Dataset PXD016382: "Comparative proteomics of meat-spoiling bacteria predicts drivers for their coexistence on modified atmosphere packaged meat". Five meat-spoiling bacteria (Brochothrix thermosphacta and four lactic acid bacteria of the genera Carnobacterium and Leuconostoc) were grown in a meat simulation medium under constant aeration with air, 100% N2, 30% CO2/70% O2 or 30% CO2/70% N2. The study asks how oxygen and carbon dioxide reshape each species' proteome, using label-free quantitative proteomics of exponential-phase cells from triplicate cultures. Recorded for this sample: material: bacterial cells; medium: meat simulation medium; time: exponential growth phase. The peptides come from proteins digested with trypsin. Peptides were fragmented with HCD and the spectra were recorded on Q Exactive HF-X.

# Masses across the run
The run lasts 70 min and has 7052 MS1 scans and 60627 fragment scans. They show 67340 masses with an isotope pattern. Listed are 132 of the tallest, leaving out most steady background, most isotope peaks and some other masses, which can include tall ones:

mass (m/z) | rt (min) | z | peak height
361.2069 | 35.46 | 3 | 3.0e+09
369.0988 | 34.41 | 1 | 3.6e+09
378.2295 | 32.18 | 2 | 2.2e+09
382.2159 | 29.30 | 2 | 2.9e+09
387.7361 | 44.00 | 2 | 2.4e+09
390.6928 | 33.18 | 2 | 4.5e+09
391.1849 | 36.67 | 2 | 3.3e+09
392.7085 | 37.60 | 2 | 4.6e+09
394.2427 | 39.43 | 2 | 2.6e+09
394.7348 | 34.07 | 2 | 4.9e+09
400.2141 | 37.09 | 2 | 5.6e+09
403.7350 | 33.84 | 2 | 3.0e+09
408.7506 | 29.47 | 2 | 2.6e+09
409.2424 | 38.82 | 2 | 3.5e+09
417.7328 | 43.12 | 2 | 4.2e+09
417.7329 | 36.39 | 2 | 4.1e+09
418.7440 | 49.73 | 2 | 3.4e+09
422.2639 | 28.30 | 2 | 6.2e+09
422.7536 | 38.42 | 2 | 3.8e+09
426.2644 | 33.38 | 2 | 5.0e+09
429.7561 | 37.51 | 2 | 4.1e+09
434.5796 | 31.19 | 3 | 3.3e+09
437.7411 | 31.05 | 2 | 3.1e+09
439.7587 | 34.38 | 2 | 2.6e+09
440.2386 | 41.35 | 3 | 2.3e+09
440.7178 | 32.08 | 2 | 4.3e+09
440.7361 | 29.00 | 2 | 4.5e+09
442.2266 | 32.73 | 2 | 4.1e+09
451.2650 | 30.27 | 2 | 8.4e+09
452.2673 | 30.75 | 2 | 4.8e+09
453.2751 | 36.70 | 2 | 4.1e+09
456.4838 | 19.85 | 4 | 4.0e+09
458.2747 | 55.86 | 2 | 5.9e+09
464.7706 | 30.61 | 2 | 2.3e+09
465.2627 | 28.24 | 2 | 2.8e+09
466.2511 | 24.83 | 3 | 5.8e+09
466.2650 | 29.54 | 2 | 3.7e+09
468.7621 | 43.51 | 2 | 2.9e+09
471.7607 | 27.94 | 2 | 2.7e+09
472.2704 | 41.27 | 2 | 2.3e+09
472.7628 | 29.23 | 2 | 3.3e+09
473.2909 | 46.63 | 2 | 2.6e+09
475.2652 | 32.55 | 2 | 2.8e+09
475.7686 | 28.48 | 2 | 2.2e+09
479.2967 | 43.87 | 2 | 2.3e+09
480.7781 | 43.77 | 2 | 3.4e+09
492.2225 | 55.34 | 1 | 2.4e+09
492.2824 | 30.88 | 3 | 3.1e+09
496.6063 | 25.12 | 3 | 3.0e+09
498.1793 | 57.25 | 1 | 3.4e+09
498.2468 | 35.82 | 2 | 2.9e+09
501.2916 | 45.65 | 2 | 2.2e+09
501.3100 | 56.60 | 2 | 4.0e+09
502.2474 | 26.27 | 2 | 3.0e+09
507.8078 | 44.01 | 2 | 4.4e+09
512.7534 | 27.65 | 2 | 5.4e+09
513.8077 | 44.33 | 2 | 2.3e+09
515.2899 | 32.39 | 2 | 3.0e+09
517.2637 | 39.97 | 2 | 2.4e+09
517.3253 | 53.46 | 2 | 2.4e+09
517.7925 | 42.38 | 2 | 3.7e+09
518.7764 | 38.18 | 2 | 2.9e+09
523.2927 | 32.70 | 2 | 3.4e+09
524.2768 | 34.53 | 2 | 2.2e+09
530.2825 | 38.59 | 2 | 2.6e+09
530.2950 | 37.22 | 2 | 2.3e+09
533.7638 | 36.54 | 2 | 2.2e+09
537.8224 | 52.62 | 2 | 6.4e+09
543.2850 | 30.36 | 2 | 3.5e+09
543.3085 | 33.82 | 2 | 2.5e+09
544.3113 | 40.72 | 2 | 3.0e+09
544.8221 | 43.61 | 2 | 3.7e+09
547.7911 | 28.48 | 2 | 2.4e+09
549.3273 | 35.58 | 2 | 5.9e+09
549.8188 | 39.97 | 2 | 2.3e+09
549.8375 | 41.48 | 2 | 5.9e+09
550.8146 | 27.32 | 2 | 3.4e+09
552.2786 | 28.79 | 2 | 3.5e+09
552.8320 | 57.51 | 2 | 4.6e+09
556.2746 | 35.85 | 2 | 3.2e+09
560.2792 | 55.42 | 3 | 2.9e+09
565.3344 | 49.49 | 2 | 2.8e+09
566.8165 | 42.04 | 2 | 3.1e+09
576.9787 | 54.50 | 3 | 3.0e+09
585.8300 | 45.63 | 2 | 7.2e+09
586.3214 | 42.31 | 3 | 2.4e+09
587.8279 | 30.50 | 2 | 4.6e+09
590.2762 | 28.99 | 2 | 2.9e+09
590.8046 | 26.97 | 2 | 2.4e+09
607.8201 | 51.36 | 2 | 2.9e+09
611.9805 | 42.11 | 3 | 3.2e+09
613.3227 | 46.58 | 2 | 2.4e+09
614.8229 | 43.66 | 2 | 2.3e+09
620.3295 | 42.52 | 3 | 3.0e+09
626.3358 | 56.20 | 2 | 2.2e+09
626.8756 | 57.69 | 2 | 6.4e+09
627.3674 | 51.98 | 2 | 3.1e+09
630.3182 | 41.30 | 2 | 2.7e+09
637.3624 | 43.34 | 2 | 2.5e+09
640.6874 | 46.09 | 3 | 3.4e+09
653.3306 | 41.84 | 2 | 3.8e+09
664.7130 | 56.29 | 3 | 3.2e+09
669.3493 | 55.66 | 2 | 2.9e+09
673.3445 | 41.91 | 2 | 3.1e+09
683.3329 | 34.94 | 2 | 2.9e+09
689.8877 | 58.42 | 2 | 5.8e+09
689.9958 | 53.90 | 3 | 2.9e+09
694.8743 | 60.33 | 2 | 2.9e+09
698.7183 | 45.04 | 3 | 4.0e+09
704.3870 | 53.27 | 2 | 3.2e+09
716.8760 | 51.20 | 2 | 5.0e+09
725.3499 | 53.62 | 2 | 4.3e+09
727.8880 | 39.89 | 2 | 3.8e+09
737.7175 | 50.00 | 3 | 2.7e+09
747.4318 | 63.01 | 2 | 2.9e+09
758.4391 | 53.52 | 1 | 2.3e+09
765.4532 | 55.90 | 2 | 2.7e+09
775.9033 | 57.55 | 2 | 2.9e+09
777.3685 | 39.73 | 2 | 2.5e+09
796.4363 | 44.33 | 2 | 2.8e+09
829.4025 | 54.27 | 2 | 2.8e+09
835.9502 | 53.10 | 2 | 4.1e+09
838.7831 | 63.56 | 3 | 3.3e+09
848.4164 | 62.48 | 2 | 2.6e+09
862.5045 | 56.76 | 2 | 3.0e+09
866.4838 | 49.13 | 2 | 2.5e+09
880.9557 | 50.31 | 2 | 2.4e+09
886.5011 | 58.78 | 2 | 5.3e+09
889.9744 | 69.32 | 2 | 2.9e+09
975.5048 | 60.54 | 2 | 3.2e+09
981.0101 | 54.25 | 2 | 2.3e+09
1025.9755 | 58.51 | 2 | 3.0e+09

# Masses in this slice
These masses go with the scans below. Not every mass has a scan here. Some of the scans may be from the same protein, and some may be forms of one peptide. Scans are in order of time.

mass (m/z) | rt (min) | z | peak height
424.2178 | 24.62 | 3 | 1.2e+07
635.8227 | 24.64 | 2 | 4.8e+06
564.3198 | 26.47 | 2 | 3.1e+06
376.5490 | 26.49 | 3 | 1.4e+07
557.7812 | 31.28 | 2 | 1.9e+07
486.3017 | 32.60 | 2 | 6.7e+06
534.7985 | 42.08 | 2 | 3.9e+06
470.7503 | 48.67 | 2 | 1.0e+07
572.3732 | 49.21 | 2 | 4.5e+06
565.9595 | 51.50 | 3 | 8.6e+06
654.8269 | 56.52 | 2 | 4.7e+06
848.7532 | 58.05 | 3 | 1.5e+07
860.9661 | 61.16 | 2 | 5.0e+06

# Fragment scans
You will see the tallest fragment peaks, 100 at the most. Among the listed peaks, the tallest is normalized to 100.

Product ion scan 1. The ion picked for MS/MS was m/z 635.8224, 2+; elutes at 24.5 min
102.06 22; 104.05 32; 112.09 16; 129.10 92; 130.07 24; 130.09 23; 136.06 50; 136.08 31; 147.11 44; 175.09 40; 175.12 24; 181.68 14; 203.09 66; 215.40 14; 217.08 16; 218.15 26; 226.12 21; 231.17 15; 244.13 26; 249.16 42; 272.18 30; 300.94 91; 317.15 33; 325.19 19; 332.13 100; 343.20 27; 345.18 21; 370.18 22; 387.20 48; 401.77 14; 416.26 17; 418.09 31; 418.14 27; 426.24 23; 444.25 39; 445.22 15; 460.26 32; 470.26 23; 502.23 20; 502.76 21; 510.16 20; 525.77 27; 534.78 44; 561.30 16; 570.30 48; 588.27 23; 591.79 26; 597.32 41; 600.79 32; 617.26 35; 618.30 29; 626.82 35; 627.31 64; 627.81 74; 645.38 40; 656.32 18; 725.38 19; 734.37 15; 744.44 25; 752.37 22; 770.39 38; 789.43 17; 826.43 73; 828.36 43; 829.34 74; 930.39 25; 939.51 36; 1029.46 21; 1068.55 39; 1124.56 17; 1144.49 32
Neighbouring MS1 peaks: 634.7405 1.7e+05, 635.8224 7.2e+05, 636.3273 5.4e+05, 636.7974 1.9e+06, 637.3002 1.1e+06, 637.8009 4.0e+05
Peptide call: MAELTQHNQAK (99%)
From: protein acetyllysine N-acetyltransferase (KII88_02725, A0AB35FYM8)
Peak identities: 102.06 imm E, 104.05 imm M, 129.10 y1-H2O, 130.09 y1-NH3, 147.11 y1, 175.09 a2, 203.09 b2, 218.15 y2, 332.13 b3, 445.22 b4, 460.26 y4, 470.26 y8^2+, 525.77 y9-H2O^2+, 534.78 y9^2+, 561.30 y10-H2O^2+, 570.30 y10^2+, 597.32 y5, 626.82 precursor-H2O^2+, 627.31 precursor-NH3^2+, 627.81 precursor-NH3^2+ 13C, 656.32 b6-H2O, 725.38 y6, 826.43 y7, 939.51 y8, 1068.55 y9
Further peaks fit a co-eluting peptide: KDVTPDNDDRP (2+), giving 244.13 b2, 272.18 y2, 343.20 b3, 387.20 y3, 444.25 b4, 502.23 y4, 828.36 y7

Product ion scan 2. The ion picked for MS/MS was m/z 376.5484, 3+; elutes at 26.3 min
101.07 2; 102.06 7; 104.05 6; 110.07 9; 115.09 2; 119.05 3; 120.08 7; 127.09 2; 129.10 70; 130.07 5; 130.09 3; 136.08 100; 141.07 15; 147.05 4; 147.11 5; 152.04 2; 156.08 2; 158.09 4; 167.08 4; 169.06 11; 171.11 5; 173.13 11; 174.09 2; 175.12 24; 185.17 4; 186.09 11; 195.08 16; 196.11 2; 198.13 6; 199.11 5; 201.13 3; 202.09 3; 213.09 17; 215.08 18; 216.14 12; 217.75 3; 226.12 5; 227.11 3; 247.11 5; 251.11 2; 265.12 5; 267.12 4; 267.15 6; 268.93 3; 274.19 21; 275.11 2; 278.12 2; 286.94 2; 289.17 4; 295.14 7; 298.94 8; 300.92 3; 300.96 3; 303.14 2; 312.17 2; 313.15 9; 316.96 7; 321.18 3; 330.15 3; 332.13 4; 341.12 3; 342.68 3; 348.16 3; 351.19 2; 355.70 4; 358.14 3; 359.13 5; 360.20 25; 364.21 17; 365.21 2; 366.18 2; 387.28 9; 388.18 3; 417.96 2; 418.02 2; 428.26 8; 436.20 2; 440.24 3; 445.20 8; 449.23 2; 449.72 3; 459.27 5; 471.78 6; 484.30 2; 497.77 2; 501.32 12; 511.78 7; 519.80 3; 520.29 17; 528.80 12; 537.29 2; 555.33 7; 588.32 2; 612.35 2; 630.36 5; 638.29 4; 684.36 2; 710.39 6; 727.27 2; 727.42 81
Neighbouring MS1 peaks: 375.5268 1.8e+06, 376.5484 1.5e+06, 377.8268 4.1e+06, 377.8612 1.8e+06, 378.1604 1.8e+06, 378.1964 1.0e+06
Peptide call: ANSKPENLVR (99%)
From: protein acetyllysine N-acetyltransferase (KII88_02725, A0AB35FYM8)
Peak identities: 102.06 imm E, 158.09 a2, 169.06 b2-NH3, 175.12 y1, 186.09 b2, 274.19 y2, 355.70 y6-NH3^2+, 364.21 y6^2+, 387.28 y3, 428.26 y7^2+, 471.78 y8^2+, 484.30 y4-NH3, 501.32 y4, 519.80 y9-H2O^2+, 520.29 y9-NH3^2+, 528.80 y9^2+, 612.35 y5-H2O, 630.36 y5, 710.39 y6-NH3, 727.42 y6

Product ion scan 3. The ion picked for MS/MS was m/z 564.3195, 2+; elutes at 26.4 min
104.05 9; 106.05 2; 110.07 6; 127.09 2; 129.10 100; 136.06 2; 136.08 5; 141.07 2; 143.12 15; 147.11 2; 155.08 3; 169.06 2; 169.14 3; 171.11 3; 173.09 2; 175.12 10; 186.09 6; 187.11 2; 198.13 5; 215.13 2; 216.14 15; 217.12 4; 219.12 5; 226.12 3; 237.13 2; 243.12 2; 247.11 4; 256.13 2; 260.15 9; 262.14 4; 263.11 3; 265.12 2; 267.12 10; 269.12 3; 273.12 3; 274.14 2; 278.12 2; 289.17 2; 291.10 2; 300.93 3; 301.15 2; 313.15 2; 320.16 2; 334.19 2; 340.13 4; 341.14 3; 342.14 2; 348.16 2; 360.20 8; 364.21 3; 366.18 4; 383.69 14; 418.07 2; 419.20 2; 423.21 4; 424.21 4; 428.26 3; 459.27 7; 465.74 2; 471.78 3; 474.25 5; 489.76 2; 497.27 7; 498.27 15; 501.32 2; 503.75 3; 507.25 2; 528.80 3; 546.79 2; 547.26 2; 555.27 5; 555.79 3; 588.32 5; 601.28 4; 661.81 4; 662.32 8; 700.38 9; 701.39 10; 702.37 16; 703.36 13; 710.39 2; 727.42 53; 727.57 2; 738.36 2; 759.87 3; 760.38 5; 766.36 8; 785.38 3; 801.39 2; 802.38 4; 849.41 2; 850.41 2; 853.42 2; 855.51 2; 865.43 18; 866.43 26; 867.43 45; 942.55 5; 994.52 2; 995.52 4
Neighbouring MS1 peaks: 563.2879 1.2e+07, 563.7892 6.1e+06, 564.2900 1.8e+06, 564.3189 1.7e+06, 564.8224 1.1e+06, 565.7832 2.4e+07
Same neutral mass as scan 2, at another charge and at about the same time. Recurring here: that scan's b2, y1, y4, y6, y6^2+, y7^2+, y8^2+ and y9^2+.
Peptide call: ANSKPENLVR (99%)
From: protein acetyllysine N-acetyltransferase (KII88_02725, A0AB35FYM8)
Peak identities: 169.06 b2-NH3, 175.12 y1, 186.09 b2, 273.12 b3, 364.21 y6^2+, 428.26 y7^2+, 471.78 y8^2+, 498.27 b5, 501.32 y4, 528.80 y9^2+, 710.39 y6-NH3, 727.42 y6, 855.51 y7, 942.55 y8
Further peaks fit a co-eluting peptide: MKYNEVANR (2+), giving 260.15 b2, 289.17 y2, 360.20 y3, 423.21 b3, 459.27 y4, 588.32 y5, 865.43 y7

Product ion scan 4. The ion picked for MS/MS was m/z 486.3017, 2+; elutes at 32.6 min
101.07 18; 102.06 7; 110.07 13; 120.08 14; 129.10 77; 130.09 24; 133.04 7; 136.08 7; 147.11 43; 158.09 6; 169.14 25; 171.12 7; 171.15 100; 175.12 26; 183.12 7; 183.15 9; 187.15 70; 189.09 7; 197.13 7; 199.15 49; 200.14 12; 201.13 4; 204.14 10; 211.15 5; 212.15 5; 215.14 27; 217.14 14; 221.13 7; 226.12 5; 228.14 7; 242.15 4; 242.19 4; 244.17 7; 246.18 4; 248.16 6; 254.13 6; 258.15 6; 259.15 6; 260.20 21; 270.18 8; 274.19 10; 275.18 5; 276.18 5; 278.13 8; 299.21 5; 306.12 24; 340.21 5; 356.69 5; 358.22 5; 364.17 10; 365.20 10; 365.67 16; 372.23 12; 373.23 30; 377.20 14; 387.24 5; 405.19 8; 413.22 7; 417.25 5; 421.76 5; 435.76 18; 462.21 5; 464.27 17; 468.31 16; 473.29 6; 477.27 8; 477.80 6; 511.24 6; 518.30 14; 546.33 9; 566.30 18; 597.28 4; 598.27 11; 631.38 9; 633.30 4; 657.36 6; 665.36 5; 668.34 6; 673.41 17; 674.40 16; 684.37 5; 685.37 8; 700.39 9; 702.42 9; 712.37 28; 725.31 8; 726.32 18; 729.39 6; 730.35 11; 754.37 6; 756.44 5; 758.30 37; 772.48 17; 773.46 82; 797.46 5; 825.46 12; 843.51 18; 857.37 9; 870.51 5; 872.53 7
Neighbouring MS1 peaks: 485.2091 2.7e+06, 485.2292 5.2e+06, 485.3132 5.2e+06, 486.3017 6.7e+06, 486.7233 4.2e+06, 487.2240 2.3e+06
Peptide call: VVAAITAQAK (90%)
From: Aspartate aminotransferase family protein (KII88_07010, A0AB35G0A8)
Peak identities: 101.07 imm Q, 129.10 y1-H2O, 130.09 y1-NH3, 147.11 y1, 171.15 a2, 199.15 b2, 200.14 y2-H2O, 201.13 y2-NH3, 242.15 int VAA, 242.19 a3, 270.18 b3, 387.24 y8^2+, 417.25 y4, 518.30 y5, 631.38 y6, 702.42 y7, 756.44 y8-NH3, 773.46 y8, 872.53 y9

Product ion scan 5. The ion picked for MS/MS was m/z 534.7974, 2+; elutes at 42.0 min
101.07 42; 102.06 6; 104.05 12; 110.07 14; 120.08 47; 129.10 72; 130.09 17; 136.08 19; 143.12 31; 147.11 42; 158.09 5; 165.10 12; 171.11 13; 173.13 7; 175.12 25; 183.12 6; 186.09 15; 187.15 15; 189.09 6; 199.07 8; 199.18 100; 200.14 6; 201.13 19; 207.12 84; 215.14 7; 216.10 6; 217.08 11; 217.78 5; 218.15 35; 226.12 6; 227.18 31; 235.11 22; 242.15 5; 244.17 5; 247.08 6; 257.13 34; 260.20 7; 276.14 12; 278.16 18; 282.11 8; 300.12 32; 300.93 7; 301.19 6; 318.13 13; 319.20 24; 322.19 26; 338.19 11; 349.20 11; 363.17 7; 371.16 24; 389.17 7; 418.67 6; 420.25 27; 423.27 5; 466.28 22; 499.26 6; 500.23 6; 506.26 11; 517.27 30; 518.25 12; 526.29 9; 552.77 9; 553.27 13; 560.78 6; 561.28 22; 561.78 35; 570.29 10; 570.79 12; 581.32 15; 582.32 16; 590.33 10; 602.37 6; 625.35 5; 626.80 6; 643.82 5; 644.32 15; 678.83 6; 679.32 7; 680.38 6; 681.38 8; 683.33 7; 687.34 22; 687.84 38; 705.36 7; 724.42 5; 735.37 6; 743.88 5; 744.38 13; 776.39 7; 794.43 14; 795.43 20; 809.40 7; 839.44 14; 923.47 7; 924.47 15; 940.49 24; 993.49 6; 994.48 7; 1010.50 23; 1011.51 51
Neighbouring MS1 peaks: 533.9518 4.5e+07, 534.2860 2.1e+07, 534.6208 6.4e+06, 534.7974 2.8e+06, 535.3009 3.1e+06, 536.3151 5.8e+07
Peptide call: KTDVMAYLK (90%)
From: protein acetyllysine N-acetyltransferase (KII88_02725, A0AB35FYM8)
Peak identities: 104.05 imm M, 129.10 y1-H2O, 130.09 y1-NH3, 136.08 imm Y, 147.11 y1, 260.20 y2, 423.27 y3, 526.29 precursor-NH3^2+, 625.35 y5, 724.42 y6, 809.40 b7, 839.44 y7, 923.47 y8-NH3, 940.49 y8

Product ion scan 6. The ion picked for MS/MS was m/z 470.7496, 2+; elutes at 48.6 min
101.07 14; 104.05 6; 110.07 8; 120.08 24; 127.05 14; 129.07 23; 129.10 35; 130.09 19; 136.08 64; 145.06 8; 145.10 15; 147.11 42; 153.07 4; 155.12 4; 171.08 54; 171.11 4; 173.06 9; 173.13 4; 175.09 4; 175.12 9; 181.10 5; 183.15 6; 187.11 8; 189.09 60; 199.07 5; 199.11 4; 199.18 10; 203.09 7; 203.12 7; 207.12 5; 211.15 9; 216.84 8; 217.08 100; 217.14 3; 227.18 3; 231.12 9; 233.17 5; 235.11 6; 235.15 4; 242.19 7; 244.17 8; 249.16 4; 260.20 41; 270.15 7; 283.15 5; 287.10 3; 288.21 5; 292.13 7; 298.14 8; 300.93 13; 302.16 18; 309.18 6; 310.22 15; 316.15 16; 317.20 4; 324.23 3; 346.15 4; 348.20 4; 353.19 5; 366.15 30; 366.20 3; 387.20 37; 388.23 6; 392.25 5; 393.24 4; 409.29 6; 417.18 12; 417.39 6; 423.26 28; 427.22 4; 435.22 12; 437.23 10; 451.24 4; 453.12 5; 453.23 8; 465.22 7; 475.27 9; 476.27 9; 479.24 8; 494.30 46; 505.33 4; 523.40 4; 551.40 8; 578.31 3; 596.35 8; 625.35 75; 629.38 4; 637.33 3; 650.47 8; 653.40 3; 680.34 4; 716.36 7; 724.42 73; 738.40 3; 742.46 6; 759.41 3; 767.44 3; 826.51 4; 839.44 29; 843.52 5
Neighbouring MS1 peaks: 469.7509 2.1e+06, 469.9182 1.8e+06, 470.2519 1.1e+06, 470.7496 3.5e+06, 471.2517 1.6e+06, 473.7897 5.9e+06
Relative to scan 5, the neutral mass is about 128.10 Da lighter. Recurring here: that scan's y1, y2, y3, y5, y6 and y7.
Peptide call: TDVMAYLK (99%)
From: protein acetyllysine N-acetyltransferase (KII88_02725, A0AB35FYM8)
Peak identities: 104.05 imm M, 129.10 y1-H2O, 130.09 y1-NH3, 136.08 imm Y, 147.11 y1, 175.09 int MA-CO, 189.09 a2, 199.07 b2-H2O, 203.09 int MA, 203.12 int VM-CO, 207.12 int AY-CO, 217.08 b2, 231.12 int VM, 235.11 int AY, 242.19 y2-H2O, 260.20 y2, 298.14 b3-H2O, 302.16 int VMA, 316.15 b3, 346.15 int DVM, 348.20 int AYL, 366.15 int MAY, 417.18 int DVMA, 423.26 y3, 465.22 int VMAY, 479.24 int MAYL, 494.30 y4, 625.35 y5, 724.42 y6, 839.44 y7

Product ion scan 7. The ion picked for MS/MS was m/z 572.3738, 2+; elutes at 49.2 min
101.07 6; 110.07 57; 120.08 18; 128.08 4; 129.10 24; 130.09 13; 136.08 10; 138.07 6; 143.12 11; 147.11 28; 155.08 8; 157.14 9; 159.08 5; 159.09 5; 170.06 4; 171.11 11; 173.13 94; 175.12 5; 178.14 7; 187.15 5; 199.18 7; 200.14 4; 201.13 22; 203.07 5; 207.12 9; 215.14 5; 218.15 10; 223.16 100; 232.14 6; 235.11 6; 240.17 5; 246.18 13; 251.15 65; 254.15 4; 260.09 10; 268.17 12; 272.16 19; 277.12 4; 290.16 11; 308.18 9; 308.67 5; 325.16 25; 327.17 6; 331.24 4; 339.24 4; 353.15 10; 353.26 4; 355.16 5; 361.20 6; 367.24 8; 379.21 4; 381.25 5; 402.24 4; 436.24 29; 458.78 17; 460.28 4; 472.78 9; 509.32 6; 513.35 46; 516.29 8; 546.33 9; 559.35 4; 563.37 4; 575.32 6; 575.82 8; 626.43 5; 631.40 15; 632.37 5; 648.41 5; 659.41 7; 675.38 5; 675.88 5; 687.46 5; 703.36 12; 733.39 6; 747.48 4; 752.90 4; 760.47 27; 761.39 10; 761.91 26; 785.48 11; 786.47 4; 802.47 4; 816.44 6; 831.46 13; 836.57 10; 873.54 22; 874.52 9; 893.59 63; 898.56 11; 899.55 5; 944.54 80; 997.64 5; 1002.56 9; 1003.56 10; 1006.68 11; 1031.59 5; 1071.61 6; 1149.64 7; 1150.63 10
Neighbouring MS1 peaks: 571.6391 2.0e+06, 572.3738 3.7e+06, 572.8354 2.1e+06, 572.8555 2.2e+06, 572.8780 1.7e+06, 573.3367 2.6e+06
Peptide call: HIGPLLPGIVK (99%)
From: Aspartate aminotransferase family protein (KII88_07010, A0AB35G0A8)
Peak identities: 110.07 imm H, 129.10 y1-H2O, 130.09 y1-NH3, 147.11 y1, 223.16 a2, 246.18 y2, 251.15 b2, 268.17 int IGP, 290.16 b3-H2O, 308.18 b3, 367.24 int PGIV, 381.25 int IGPL, 513.35 y5, 563.37 precursor-H2O^2+, 626.43 y6, 631.40 b6, 785.48 b8, 836.57 y8, 893.59 y9, 898.56 b9, 997.64 b10, 1006.68 y10
Further peaks fit a co-eluting peptide: TGIITIVQTAK (2+), giving 159.08 b2, 218.15 y2, 272.16 b3, 546.33 y5, 659.41 y6, 760.47 y7

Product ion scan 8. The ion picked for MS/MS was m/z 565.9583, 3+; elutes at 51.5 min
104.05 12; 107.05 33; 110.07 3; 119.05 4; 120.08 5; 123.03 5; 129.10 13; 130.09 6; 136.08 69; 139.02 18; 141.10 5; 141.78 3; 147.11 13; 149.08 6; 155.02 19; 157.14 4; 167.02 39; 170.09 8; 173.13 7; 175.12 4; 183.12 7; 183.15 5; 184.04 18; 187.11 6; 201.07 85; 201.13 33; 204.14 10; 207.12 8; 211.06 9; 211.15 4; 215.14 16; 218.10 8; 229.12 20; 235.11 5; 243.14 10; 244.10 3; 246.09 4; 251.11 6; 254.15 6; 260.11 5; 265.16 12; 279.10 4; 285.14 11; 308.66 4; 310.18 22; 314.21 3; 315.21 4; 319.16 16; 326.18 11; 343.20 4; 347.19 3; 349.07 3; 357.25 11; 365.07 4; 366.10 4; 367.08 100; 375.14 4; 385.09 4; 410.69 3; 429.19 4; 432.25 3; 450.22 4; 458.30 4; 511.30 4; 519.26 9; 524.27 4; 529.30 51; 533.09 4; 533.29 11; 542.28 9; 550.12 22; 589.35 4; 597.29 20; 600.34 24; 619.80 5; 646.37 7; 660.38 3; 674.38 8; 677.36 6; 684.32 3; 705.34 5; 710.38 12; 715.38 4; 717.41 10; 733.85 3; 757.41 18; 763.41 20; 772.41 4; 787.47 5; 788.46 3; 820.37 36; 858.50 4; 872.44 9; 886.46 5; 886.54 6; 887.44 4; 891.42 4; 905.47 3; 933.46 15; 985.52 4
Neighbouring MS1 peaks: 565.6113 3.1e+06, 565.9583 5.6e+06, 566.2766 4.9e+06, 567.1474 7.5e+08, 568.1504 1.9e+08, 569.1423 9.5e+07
Peptide call: FHGSLYDIYAPIDGK (99%)
From: protein acetyllysine N-acetyltransferase (KII88_02725, A0AB35FYM8)
Peak identities: 110.07 imm H, 120.08 imm F, 129.10 y1-H2O, 130.09 y1-NH3, 136.08 imm Y, 147.11 y1, 187.11 y2-NH3, 204.14 y2, 265.16 y5^2+, 285.14 b2, 319.16 y3, 326.18 int PID, 410.69 b7^2+, 429.19 b4, 432.25 y4, 511.30 y5-H2O, 524.27 b5-H2O, 529.30 y5, 542.28 b5, 600.34 y6, 705.34 b6, 763.41 y7, 820.37 b7, 905.47 a8, 933.46 b8
Further peaks fit a co-eluting peptide: KAGDFPVGNVIFM(ox)QR (3+), giving 175.12 y1, 450.22 y3, 519.26 b5, 597.29 y4, 710.38 y5, 715.38 b7, 985.52 b10

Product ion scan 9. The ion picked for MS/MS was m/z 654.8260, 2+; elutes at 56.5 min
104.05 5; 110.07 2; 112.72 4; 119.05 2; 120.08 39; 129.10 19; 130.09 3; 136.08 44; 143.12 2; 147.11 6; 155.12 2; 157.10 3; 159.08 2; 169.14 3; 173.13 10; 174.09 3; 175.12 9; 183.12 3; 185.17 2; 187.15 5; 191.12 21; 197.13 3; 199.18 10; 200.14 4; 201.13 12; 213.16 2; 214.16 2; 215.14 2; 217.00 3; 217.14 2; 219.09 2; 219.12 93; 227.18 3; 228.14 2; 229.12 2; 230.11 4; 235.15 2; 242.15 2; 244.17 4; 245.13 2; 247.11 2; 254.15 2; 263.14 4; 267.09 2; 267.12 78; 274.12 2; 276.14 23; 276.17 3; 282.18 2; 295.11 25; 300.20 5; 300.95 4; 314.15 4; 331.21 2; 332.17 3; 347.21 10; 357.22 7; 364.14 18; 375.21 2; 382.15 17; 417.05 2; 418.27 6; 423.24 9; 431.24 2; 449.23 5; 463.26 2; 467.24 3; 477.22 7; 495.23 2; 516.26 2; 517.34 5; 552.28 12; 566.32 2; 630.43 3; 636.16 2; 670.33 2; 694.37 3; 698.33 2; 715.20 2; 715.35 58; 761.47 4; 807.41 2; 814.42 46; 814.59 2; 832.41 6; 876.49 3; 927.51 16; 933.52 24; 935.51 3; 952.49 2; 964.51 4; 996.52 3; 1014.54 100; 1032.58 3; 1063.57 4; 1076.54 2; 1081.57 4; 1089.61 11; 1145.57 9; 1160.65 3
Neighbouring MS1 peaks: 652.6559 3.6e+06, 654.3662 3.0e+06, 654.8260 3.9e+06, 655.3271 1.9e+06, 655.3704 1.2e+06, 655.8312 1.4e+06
Peptide call: YMSLVYEFTR (99%)
From: Aspartate aminotransferase family protein (KII88_07010, A0AB35G0A8)
Peak identities: 104.05 imm M, 120.08 imm F, 136.08 imm Y, 173.13 int SL-CO, 175.12 y1, 183.12 int SL-H2O, 185.17 int LV-CO, 201.13 int SL, 213.16 int LV, 235.15 int VY-CO, 263.14 int VY, 267.12 a2, 276.17 y2, 282.18 int SLV-H2O, 295.11 b2, 300.20 int SLV, 314.15 int MSL-H2O, 332.17 int MSL, 364.14 b3-H2O, 382.15 b3, 423.24 y3, 431.24 int MSLV, 463.26 int SLVY, 467.24 a4, 477.22 b4-H2O, 495.23 b4, 552.28 y4, 715.35 y5, 814.42 y6, 927.51 y7, 996.52 y8-H2O, 1014.54 y8, 1145.57 y9
Further peaks fit a co-eluting peptide: FAGVGDMIVATVK (2+), giving 147.11 y1, 219.12 b2, 276.14 b3, 375.21 b4, 418.27 y4, 517.34 y5, 630.43 y6, 761.47 y7, 933.52 y9, 1089.61 y11, 1160.65 y12

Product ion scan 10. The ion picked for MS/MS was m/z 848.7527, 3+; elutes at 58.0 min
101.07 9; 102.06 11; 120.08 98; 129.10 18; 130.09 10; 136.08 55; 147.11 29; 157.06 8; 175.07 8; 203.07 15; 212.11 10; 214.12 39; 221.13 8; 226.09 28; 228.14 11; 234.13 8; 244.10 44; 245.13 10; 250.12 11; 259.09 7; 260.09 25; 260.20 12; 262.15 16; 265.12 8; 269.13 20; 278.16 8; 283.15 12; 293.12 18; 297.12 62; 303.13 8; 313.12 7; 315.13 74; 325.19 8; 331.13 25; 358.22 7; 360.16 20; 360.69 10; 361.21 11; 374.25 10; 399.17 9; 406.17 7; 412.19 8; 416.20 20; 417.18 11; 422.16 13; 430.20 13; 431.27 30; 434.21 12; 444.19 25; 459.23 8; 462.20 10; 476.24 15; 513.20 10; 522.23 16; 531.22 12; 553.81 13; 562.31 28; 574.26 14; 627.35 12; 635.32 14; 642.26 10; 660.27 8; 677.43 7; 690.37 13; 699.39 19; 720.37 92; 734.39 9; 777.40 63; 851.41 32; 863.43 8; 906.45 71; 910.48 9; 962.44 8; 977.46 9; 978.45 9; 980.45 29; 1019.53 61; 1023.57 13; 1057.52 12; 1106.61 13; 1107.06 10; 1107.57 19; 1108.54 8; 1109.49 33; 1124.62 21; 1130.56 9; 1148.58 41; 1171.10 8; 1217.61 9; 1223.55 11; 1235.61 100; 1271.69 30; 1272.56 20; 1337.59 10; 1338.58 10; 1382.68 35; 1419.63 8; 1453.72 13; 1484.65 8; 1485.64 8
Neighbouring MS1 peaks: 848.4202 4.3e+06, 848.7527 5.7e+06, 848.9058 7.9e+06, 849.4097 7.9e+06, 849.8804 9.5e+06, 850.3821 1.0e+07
Peptide call: SDGAVLRPNITFYEEMPFDVDK selected as M+1 (99%)
From: protein acetyllysine N-acetyltransferase (KII88_02725, A0AB35FYM8)
Peak identities: 102.06 imm E, 120.08 imm F, 129.10 y1-H2O, 130.09 y1-NH3, 136.08 imm Y, 147.11 y1, 175.07 a2, 203.07 b2, 228.14 int GAV, 244.10 int DGA, 260.09 b3, 262.15 y2, 303.13 a4, 313.12 b4-H2O, 325.19 int PNI, 331.13 b4, 360.16 int PFD, 360.69 y6^2+, 412.19 b5-H2O, 422.16 int YEE, 430.20 b5, 459.23 int PFDV, 476.24 y4, 553.81 b11-H2O^2+, 574.26 int PFDVD, 627.35 b12-H2O^2+, 699.39 b7, 720.37 y6, 851.41 y7, 910.48 b9, 962.44 y8-H2O, 980.45 y8, 1023.57 b10, 1057.52 y17^2+, 1106.61 b11-H2O, 1107.06 y18^2+, 1107.57 y18^2+ 13C, 1109.49 y9, 1124.62 b11, 1171.10 y20^2+, 1271.69 b12, 1272.56 y10, 1419.63 y11

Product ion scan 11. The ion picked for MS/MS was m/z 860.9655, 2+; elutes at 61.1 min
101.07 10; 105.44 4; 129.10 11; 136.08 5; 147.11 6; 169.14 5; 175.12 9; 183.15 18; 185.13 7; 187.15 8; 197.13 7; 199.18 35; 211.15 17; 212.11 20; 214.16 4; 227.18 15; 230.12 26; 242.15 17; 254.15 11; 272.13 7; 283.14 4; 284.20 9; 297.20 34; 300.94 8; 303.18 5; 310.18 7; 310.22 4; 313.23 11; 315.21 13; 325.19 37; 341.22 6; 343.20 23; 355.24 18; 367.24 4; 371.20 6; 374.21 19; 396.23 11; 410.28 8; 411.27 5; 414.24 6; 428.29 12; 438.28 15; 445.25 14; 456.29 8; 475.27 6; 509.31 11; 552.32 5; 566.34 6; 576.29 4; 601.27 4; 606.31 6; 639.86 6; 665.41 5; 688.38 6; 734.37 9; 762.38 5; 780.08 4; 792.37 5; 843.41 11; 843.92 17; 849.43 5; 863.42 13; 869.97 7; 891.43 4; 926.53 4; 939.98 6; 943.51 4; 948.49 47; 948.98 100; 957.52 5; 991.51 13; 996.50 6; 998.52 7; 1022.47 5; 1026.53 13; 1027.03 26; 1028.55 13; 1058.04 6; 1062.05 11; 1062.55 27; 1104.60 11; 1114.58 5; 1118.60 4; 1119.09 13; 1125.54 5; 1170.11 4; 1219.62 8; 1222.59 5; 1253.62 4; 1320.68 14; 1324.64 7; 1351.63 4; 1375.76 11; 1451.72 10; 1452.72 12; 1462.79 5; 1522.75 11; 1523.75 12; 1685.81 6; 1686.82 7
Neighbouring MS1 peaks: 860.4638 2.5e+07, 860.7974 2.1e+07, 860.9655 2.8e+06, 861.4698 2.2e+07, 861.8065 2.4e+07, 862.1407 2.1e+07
Peptide call: LGLLAQEFFEQAAQR (90%)
From: Aspartate aminotransferase family protein (KII88_07010, A0AB35G0A8)
Peak identities: 101.07 imm Q, 175.12 y1, 284.20 b3, 303.18 y2, 374.21 y3, 445.25 y4, 849.43 y7, 996.50 y8, 1125.54 y9, 1253.62 y10, 1324.64 y11
Further peaks fit a co-eluting peptide: AGTILAGVPIYAMTDLKEQMTAQR (3+), giving 230.12 b3, 343.20 b4, 456.29 b5, 475.27 y4, 606.31 y5, 734.37 y6, 863.42 y7, 991.51 y8, 1104.60 y9, 1219.62 y10, 1320.68 y11, 1451.72 y12, 1522.75 y13, 1685.81 y14

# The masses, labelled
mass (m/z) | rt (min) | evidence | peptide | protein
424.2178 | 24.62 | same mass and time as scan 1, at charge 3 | MAELTQHNQAK | protein acetyllysine N-acetyltransferase (A0AB35FYM8)
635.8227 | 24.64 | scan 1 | MAELTQHNQAK | protein acetyllysine N-acetyltransferase (A0AB35FYM8)
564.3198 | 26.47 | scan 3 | ANSKPENLVR | protein acetyllysine N-acetyltransferase (A0AB35FYM8)
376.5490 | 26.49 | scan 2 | ANSKPENLVR | protein acetyllysine N-acetyltransferase (A0AB35FYM8)
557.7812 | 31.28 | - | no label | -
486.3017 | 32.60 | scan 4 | VVAAITAQAK | Aspartate aminotransferase family protein (A0AB35G0A8)
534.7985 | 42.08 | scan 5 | KTDVMAYLK | protein acetyllysine N-acetyltransferase (A0AB35FYM8)
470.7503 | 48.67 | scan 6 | TDVMAYLK | protein acetyllysine N-acetyltransferase (A0AB35FYM8)
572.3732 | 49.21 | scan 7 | HIGPLLPGIVK | Aspartate aminotransferase family protein (A0AB35G0A8)
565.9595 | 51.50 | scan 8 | FHGSLYDIYAPIDGK | protein acetyllysine N-acetyltransferase (A0AB35FYM8)
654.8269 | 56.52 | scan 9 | YMSLVYEFTR | Aspartate aminotransferase family protein (A0AB35G0A8)
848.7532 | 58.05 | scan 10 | SDGAVLRPNITFYEEMPFDVDK selected as M+1 | protein acetyllysine N-acetyltransferase (A0AB35FYM8)
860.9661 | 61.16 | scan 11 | LGLLAQEFFEQAAQR | Aspartate aminotransferase family protein (A0AB35G0A8)

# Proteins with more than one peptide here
- Scans 1, 2, 3, 5, 6, 8 and 10: 6 peptides of protein acetyllysine N-acetyltransferase (KII88_02725, A0AB35FYM8). These scans cover residues 86-96, 109-142 and 147-168 of its 234 residues.
- Scans 4, 7, 9 and 11: 4 peptides of Aspartate aminotransferase family protein (KII88_07010, A0AB35G0A8). These scans cover residues 63-72, 159-169, 229-238 and 335-349 of its 444 residues.